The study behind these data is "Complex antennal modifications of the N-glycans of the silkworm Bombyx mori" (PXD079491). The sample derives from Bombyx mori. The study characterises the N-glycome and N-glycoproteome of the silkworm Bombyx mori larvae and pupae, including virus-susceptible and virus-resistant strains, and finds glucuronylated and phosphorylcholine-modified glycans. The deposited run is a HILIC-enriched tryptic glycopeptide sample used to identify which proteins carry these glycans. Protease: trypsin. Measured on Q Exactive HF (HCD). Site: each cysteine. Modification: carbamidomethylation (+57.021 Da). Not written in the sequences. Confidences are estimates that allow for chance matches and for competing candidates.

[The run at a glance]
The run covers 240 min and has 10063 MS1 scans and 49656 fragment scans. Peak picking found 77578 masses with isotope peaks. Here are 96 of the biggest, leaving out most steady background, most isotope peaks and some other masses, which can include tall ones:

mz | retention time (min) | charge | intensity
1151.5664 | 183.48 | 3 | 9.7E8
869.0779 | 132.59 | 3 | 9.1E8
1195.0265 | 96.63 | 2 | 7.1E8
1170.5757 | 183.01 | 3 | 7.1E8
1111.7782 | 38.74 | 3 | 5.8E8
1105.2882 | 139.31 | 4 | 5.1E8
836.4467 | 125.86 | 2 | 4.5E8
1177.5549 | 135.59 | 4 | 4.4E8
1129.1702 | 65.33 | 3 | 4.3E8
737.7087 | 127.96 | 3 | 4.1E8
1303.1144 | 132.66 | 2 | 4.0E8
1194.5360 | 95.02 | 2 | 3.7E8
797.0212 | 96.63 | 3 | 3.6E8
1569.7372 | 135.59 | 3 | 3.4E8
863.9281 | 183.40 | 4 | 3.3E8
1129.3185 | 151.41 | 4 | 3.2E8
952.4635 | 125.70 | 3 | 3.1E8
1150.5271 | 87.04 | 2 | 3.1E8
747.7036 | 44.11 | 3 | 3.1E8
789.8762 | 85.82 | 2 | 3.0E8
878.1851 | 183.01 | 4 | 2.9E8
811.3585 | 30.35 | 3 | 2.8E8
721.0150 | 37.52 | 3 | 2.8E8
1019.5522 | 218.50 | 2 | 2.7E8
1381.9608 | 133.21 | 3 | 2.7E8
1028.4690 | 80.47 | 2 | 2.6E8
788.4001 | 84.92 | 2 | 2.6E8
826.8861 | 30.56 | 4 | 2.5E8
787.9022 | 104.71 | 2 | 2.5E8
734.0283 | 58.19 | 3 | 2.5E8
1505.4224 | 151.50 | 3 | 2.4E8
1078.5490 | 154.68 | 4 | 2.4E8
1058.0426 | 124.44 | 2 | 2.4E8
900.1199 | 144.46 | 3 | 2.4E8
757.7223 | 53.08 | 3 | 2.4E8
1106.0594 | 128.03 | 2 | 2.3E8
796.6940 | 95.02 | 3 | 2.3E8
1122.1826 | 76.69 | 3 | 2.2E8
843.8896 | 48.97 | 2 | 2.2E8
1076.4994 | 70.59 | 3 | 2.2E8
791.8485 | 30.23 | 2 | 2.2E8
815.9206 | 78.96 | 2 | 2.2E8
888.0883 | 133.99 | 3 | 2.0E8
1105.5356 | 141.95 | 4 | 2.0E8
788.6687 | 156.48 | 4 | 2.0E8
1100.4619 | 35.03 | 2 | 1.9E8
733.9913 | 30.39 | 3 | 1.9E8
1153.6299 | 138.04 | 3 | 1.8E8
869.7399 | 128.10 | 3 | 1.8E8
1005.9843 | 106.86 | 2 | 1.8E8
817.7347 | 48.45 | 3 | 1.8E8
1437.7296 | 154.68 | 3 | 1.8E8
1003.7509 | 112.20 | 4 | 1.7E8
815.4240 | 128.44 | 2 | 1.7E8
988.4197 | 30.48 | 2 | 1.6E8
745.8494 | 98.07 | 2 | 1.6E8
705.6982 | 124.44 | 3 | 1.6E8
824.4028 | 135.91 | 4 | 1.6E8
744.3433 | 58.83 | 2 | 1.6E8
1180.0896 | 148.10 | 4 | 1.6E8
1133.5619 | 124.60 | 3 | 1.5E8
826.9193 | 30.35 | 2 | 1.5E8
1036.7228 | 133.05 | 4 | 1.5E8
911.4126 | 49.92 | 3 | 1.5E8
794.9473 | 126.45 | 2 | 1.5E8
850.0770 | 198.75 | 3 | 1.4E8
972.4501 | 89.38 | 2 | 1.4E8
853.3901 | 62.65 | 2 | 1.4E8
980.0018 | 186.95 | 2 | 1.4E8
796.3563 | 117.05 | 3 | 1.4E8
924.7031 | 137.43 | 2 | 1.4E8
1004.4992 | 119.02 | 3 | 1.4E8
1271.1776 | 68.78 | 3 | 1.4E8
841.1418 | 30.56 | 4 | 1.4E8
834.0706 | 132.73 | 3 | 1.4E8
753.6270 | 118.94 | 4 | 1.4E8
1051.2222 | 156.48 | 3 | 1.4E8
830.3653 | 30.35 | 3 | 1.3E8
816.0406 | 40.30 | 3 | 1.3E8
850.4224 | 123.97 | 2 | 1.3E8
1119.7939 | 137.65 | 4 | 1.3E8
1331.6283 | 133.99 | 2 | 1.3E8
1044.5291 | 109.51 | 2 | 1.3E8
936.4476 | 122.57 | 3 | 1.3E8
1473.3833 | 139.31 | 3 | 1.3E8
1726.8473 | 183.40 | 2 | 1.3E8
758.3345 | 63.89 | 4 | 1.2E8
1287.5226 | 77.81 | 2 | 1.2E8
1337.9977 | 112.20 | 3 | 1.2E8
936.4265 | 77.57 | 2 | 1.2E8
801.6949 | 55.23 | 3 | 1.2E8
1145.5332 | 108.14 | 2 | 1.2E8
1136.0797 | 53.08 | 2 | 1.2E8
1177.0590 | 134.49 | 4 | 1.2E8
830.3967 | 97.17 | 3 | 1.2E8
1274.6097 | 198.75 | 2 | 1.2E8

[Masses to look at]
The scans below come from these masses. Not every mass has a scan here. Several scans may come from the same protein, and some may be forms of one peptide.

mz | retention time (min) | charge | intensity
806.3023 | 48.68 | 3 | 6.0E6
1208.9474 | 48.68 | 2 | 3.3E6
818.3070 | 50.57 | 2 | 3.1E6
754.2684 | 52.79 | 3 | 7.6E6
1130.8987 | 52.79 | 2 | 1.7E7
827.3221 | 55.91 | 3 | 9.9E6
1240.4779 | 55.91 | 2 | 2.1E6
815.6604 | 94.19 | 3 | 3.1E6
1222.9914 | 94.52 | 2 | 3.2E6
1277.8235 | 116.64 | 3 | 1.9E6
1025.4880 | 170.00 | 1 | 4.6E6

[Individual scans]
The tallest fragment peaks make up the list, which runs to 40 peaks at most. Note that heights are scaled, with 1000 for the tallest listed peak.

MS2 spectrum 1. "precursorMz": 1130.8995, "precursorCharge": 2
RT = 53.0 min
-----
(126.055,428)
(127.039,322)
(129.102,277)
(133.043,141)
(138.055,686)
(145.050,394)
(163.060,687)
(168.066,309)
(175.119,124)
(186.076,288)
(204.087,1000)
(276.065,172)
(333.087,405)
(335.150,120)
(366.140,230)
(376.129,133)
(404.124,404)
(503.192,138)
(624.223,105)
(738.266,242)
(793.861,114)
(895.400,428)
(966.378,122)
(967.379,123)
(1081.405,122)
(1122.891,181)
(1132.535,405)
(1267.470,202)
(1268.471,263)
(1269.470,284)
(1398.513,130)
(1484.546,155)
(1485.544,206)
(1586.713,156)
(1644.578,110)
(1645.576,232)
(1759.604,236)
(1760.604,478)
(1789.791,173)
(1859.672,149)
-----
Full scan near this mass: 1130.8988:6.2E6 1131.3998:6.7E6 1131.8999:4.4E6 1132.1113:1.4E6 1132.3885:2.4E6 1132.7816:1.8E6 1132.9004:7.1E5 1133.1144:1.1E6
Annotated peaks:
* 175.119 = y1
* 335.150 = y2
* 624.223 = y4
* 738.266 = y5
* 966.378 = y7
* 1081.405 = y8
* 1267.470 = y10
* 276.065 = b2
* 333.087 = b3
* 404.124 = b4
* 503.192 = b5
* 133.043 = a1
* 376.129 = a4
* 967.379 = y7 isotope
* 1268.471 = y10 isotope
* 1269.470 = y10 2nd isotope
Sequence: CDGAVDCSEGEDEVNCECR [secure]
Source protein: Hemolin (A0A8R2R6D9)

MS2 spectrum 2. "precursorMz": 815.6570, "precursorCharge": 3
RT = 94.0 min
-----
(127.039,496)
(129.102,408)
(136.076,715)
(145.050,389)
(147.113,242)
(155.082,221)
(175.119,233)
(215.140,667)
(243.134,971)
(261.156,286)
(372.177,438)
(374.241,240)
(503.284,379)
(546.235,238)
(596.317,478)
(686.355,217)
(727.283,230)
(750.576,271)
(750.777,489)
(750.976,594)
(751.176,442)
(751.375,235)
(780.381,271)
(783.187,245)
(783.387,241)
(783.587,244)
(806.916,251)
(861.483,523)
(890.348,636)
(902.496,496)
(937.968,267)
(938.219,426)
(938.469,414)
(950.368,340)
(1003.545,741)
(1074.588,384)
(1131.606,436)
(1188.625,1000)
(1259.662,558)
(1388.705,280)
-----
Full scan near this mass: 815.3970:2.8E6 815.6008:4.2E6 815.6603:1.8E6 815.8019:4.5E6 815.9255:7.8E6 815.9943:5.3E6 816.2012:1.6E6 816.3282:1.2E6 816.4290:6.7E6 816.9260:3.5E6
Annotated peaks:
* 175.119 = y1
* 727.283 = y5
* 890.348 = y6
* 950.368 = y15++
* 546.235 = b5
* 136.076 = imm(Y)
Sequence: SGQCIPSSSYCDNVYNCYDR [uncertain]
Source protein: Hemolin (A0A8R2R6D9), if the peptide is right
Probably co-isolated: LEEAGGATSAQIELNK, 2+, precursor 815.93. Ions: y1 147.113, b2 243.134, y2 261.156, b3 372.177, y3 374.241, y4 503.284, y8 902.496, y9 1003.545, y10 1074.588, y11 1131.606, y12 1188.625, y13 1259.662, y14 1388.705

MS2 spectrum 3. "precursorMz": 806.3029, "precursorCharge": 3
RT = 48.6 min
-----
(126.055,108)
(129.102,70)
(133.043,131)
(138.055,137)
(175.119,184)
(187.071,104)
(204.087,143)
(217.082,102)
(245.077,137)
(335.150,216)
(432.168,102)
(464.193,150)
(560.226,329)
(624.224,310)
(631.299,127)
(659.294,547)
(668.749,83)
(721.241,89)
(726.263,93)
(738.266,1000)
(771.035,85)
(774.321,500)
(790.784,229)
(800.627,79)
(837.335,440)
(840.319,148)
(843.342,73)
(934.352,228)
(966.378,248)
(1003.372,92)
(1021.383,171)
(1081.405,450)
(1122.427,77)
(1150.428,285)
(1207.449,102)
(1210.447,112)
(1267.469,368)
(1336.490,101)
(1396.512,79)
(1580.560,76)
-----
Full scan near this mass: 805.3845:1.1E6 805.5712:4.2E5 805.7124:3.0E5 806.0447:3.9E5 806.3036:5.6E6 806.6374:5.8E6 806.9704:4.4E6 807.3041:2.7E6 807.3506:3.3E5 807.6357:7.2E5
Against scan 1, this peptide measures about 156.10 Da heavier. Shared peaks include scan 1's y1, y2, y4, y5, y7, y8 and y10. Shifted by that mass: scan 1's b2 to 432.168 (b3 here), b4 to 560.226 (b5 here), b5 to 659.294 (b6 here).
Annotated peaks:
* 175.119 = y1
* 335.150 = y2
* 464.193 = y3
* 624.224 = y4
* 738.266 = y5
* 837.335 = y6
* 966.378 = y7
* 1081.405 = y8
* 1210.447 = y9
* 1267.469 = y10
* 1396.512 = y11
* 432.168 = b3
* 560.226 = b5
* 659.294 = b6
* 774.321 = b7
* 934.352 = b8
* 1021.383 = b9
* 1150.428 = b10
* 1207.449 = b11
* 1336.490 = b12
* 668.749 = b12++
* 726.263 = b13++
* 1580.560 = b14
* 790.784 = b14++
* 840.319 = b15++
* 721.241 = y5-NH3
* 1003.372 = b9-H2O
* 631.299 = a6
* 1122.427 = a10
* 800.627 = precursor-NH3+++
* 187.071 = int. EG
* 217.082 = int. SE
* 245.077 = int. ED
* 133.043 = imm(C(cam))
Sequence: RCDGAVDCSEGEDEVNCECR [secure]
Source protein: Hemolin (A0A8R2R6D9)

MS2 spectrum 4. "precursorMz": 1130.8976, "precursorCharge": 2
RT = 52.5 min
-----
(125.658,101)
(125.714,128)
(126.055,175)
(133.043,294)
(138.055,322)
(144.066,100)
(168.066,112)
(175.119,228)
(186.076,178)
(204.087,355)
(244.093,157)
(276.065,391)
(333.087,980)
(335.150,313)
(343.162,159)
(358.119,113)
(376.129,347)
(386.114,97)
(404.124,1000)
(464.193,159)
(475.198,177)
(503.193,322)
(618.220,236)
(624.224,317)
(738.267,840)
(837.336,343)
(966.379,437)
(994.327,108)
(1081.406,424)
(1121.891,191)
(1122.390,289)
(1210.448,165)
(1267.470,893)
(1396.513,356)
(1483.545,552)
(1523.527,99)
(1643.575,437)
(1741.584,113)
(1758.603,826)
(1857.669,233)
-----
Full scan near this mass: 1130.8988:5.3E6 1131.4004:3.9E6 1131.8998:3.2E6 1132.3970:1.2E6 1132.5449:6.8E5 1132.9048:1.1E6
The same precursor as scan 1. The peaks in common include scan 1's b5, y1, y2, y4, y5, y7, y8 and y10.
Annotated peaks:
* 175.119 = y1
* 335.150 = y2
* 464.193 = y3
* 624.224 = y4
* 738.267 = y5
* 837.336 = y6
* 966.379 = y7
* 1081.406 = y8
* 1210.448 = y9
* 1267.470 = y10
* 1396.513 = y11
* 1483.545 = y12
* 1643.575 = y13
* 1758.603 = y14
* 1857.669 = y15
* 276.065 = b2
* 333.087 = b3
* 404.124 = b4
* 503.193 = b5
* 618.220 = b6
* 994.327 = b9
* 1523.527 = b14
* 1741.584 = y14-NH3
* 386.114 = b4-H2O
* 133.043 = a1
* 376.129 = a4
* 475.198 = a5
* 1121.891 = precursor-H2O++
* 1122.390 = precursor-NH3++
* 244.093 = int. DGA
* 343.162 = int. EVN
Sequence: CDGAVDCSEGEDEVNCECR [secure]
Source protein: Hemolin (A0A8R2R6D9)

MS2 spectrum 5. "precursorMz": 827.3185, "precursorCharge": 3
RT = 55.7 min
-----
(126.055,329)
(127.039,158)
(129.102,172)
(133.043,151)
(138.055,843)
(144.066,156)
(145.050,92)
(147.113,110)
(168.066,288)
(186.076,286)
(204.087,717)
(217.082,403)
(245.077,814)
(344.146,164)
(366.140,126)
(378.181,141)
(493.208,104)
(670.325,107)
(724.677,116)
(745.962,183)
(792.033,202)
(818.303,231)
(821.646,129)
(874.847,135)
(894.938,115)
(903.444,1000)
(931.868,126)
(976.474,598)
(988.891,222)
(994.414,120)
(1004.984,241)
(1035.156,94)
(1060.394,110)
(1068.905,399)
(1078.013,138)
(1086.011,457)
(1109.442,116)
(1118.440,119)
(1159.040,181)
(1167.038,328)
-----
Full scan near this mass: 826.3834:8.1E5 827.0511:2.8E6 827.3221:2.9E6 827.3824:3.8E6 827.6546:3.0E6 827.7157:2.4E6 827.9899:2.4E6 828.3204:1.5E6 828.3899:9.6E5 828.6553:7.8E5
Annotated peaks:
* 147.113 = y1
* 378.181 = y3
* 493.208 = y4
* 994.414 = y9
* 1109.442 = y10
* 818.303 = y14++
* 874.847 = y15++
* 931.868 = y16++
* 988.891 = y17++
* 1068.905 = y18++
* 1118.440 = y19++
* 745.962 = y19+++
* 245.077 = b2
* 344.146 = b3
* 129.102 = y1-H2O
* 1060.394 = y18-NH3++
* 217.082 = a2
* 821.646 = precursor-NH3+++
* 133.043 = imm(C(cam))
Sequence: DEVCNNINDCHDGTDEVDCAK [secure]
Source protein: Hemolin (A0A8R2R6D9)

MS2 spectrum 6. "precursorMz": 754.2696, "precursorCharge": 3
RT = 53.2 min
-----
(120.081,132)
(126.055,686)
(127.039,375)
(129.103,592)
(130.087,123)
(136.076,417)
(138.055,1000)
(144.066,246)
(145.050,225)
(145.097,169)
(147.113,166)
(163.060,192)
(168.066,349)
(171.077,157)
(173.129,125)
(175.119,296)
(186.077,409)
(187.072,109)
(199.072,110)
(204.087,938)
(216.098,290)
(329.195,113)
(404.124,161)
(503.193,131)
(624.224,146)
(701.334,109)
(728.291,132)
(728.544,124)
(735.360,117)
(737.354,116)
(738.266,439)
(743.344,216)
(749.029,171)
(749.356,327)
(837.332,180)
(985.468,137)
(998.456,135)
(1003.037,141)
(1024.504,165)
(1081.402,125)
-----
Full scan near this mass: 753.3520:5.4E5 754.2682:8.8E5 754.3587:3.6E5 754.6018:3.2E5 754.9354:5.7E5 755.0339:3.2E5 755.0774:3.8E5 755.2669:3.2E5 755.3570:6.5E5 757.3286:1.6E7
The same neutral mass as scan 1, in a different charge state and at about the same time. The peaks in common include scan 1's b4, b5, y1, y4, y5 and y8.
Annotated peaks:
* 175.119 = y1
* 624.224 = y4
* 738.266 = y5
* 837.332 = y6
* 1081.402 = y8
* 404.124 = b4
* 503.193 = b5
Sequence: CDGAVDCSEGEDEVNCECR [probable]
Source protein: Hemolin (A0A8R2R6D9)

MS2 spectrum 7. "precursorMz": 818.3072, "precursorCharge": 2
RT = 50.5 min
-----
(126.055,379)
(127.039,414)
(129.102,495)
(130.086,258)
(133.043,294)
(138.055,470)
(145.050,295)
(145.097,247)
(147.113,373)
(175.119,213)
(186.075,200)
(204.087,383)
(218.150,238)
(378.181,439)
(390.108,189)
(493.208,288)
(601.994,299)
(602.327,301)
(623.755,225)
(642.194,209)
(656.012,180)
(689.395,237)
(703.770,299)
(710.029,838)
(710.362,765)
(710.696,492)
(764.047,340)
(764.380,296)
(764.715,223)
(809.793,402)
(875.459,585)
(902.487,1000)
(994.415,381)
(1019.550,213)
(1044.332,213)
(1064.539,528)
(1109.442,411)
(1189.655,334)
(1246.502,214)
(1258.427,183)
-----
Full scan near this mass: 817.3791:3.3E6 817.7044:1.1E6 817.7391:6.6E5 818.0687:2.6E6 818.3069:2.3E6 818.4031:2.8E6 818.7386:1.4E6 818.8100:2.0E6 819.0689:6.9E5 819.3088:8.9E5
Relative to scan 5, the neutral mass is about 844.33 Da lighter. The peaks in common include that scan's y1, y3, y4, y9 and y10.
Annotated peaks:
* 147.113 = y1
* 218.150 = y2
* 378.181 = y3
* 493.208 = y4
* 994.415 = y9
* 1109.442 = y10
* 1246.502 = y11
* 623.755 = y11++
* 703.770 = y12++
* 390.108 = b3
* 642.194 = b5
* 1044.332 = b9
* 1258.427 = b11
* 129.102 = y1-H2O
* 130.086 = y1-NH3
* 809.793 = precursor-NH3++
* 133.043 = imm(C(cam))
Sequence: NDCHDGTDEVDCAK [secure]
Source protein: Hemolin (A0A8R2R6D9)

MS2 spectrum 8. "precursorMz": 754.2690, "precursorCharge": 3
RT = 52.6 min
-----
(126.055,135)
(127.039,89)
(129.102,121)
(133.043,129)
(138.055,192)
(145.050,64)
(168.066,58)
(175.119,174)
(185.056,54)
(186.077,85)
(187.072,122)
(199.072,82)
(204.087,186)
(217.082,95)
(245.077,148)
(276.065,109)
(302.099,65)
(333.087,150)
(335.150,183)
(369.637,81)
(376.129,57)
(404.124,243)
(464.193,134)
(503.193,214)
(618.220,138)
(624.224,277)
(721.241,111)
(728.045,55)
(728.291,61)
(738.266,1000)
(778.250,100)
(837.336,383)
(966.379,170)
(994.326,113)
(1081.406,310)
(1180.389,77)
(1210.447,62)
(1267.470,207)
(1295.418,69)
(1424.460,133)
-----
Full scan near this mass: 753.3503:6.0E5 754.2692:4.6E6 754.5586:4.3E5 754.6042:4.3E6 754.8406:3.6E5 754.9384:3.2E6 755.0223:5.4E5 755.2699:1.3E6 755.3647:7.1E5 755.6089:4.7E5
Same neutral mass as scan 1, at another charge and at about the same time. Recurring here: that scan's b5, y1, y2, y4, y5, y7, y8 and y10.
Annotated peaks:
* 175.119 = y1
* 335.150 = y2
* 464.193 = y3
* 624.224 = y4
* 738.266 = y5
* 369.637 = y5++
* 837.336 = y6
* 966.379 = y7
* 1081.406 = y8
* 1210.447 = y9
* 1267.470 = y10
* 276.065 = b2
* 333.087 = b3
* 404.124 = b4
* 503.193 = b5
* 618.220 = b6
* 778.250 = b7
* 994.326 = b9
* 1180.389 = b11
* 1295.418 = b12
* 1424.460 = b13
* 721.241 = y5-NH3
* 133.043 = a1
* 376.129 = a4
* 187.072 = int. EG
* 199.072 = int. SE-H2O
* 217.082 = int. SE
* 245.077 = int. ED
* 302.099 = int. GED
Sequence: CDGAVDCSEGEDEVNCECR [secure]
Source protein: Hemolin (A0A8R2R6D9)

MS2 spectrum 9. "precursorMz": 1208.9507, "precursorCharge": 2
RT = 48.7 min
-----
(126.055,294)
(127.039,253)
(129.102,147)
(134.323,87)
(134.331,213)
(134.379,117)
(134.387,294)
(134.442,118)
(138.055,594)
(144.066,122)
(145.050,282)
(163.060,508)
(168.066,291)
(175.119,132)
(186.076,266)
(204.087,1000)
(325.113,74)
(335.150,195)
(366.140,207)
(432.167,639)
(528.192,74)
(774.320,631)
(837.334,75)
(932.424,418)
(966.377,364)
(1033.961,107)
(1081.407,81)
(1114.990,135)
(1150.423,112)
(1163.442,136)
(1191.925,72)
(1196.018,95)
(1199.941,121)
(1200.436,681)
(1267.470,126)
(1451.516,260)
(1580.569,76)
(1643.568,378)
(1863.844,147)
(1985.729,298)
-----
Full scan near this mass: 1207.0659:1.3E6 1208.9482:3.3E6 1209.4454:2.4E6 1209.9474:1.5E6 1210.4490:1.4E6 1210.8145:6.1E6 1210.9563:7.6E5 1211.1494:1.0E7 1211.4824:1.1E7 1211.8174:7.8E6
Same neutral mass as scan 3, in a different charge state and at about the same time. Recurring here: scan 3's b10, b14, y1, y2, y6, y7, y8 and y10.
Annotated peaks:
* 175.119 = y1
* 335.150 = y2
* 837.334 = y6
* 966.377 = y7
* 1081.407 = y8
* 1267.470 = y10
* 1643.568 = y13
* 1985.729 = y17
* 432.167 = b3
* 774.320 = b7
* 1150.423 = b10
* 1451.516 = b13
* 1580.569 = b14
* 1199.941 = precursor-H2O++
* 1200.436 = precursor-NH3++
Sequence: RCDGAVDCSEGEDEVNCECR [probable]
Source protein: Hemolin (A0A8R2R6D9)

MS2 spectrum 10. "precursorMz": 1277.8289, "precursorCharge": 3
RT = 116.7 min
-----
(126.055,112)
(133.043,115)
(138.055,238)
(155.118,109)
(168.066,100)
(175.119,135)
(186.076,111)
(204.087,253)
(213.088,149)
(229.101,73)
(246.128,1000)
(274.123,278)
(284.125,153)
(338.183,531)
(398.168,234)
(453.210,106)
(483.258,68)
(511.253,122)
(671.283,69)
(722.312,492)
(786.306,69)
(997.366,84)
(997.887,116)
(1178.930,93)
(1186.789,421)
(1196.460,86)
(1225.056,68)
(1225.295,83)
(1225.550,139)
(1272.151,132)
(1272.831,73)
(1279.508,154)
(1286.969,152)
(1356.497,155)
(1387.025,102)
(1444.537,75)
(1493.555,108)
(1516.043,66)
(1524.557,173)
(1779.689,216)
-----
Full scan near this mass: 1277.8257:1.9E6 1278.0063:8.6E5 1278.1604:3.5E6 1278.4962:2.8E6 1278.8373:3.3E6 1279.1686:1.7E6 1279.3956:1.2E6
Annotated peaks:
* 175.119 = y1
* 338.183 = y2
* 453.210 = y3
* 722.312 = y6
* 997.366 = y8
* 1196.460 = y10
* 1356.497 = y11
* 1493.555 = y12
* 997.887 = y17++
* 1178.930 = y20++
* 1286.969 = y22++
* 1387.025 = y24++
* 1444.537 = y25++
* 1524.557 = y26++
* 1779.689 = y31++
* 1186.789 = y31+++
* 274.123 = b2
* 671.283 = b6
* 1516.043 = y26-NH3++
* 133.043 = a1
* 246.128 = a2
* 1272.151 = precursor-NH3+++
* 213.088 = int. PD
* 284.125 = int. PDA
* 398.168 = int. PDAN
* 511.253 = int. PDANI
Sequence: CLPDANICDSITDCSDGSDELHCAQCDGPDDYR [secure]
Source protein: Hemolin (A0A8R2R6D9)

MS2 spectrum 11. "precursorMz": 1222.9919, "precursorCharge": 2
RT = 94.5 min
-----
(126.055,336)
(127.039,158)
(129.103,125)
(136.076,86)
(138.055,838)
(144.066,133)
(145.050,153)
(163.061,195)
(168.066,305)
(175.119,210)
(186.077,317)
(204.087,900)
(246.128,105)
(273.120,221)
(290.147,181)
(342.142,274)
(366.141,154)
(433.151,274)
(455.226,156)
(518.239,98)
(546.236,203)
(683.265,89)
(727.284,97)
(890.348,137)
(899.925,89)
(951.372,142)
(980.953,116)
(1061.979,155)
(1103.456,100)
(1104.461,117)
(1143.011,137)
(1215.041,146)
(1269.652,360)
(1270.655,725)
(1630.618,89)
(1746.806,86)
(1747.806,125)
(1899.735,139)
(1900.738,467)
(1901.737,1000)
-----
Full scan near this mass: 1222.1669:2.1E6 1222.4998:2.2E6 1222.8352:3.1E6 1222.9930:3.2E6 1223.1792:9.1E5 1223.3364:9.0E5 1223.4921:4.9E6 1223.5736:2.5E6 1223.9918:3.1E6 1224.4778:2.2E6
Annotated peaks:
* 175.119 = y1
* 290.147 = y2
* 727.284 = y5
* 890.348 = y6
* 1103.456 = y8
* 1899.735 = y15
* 273.120 = b3
* 433.151 = b4
* 546.236 = b5
* 518.239 = a5
* 136.076 = imm(Y)
* 1104.461 = y8 isotope
Sequence: SGQCIPSSSYCDNVYNCYDR [probable]
Source protein: Hemolin (A0A8R2R6D9)

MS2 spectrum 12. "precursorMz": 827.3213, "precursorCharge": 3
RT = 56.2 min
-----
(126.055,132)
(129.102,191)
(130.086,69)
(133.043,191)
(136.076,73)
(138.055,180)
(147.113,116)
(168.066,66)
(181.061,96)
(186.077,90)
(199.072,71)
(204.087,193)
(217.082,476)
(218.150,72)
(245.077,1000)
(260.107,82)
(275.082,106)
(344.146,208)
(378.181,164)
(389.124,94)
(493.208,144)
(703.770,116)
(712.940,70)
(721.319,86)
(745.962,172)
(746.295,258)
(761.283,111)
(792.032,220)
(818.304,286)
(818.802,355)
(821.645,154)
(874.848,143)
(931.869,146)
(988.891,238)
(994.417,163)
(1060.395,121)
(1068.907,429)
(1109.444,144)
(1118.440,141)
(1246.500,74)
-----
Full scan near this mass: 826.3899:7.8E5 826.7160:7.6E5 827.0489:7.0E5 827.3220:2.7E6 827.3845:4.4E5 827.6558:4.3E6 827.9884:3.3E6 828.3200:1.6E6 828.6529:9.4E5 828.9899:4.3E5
The same precursor as scan 5. Shared peaks include scan 5's y10, y14++, y15++, y16++, y17++, y18++, y19++ and y19+++.
Annotated peaks:
* 147.113 = y1
* 218.150 = y2
* 378.181 = y3
* 493.208 = y4
* 721.319 = y6
* 994.417 = y9
* 1109.444 = y10
* 1246.500 = y11
* 703.770 = y12++
* 761.283 = y13++
* 818.304 = y14++
* 874.848 = y15++
* 931.869 = y16++
* 988.891 = y17++
* 1068.907 = y18++
* 712.940 = y18+++
* 1118.440 = y19++
* 745.962 = y19+++
* 245.077 = b2
* 344.146 = b3
* 129.102 = y1-H2O
* 130.086 = y1-NH3
* 1060.395 = y18-NH3++
* 217.082 = a2
* 821.645 = precursor-NH3+++
* 260.107 = int. VC
* 275.082 = int. CN
* 389.124 = int. CNN
* 133.043 = imm(C(cam))
* 746.295 = y19+++ isotope
* 818.802 = y14++ isotope
Sequence: DEVCNNINDCHDGTDEVDCAK [secure]
Source protein: Hemolin (A0A8R2R6D9)

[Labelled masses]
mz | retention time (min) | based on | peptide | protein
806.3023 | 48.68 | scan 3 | RCDGAVDCSEGEDEVNCECR | Hemolin (A0A8R2R6D9)
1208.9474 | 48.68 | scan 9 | RCDGAVDCSEGEDEVNCECR | Hemolin (A0A8R2R6D9)
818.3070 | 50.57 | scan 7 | NDCHDGTDEVDCAK | Hemolin (A0A8R2R6D9)
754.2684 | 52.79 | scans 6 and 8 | CDGAVDCSEGEDEVNCECR | Hemolin (A0A8R2R6D9)
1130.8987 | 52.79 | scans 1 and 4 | CDGAVDCSEGEDEVNCECR | Hemolin (A0A8R2R6D9)
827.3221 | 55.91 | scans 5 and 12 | DEVCNNINDCHDGTDEVDCAK | Hemolin (A0A8R2R6D9)
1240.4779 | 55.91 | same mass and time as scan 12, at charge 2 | DEVCNNINDCHDGTDEVDCAK | Hemolin (A0A8R2R6D9)
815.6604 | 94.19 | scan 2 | SGQCIPSSSYCDNVYNCYDR (uncertain) | Hemolin (A0A8R2R6D9), if the peptide is right
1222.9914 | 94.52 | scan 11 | SGQCIPSSSYCDNVYNCYDR | Hemolin (A0A8R2R6D9)
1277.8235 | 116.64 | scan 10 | CLPDANICDSITDCSDGSDELHCAQCDGPDDYR | Hemolin (A0A8R2R6D9)
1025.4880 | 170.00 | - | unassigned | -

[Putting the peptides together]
- Scans 1, 3, 4, 5, 6, 7, 8, 9, 10, 11 and 12: 6 peptides of Hemolin (A0A8R2R6D9). These scans cover residues 338-358, 378-397, 632-664 and 711-730 of its 4079 residues. Scan 2 may belong here too.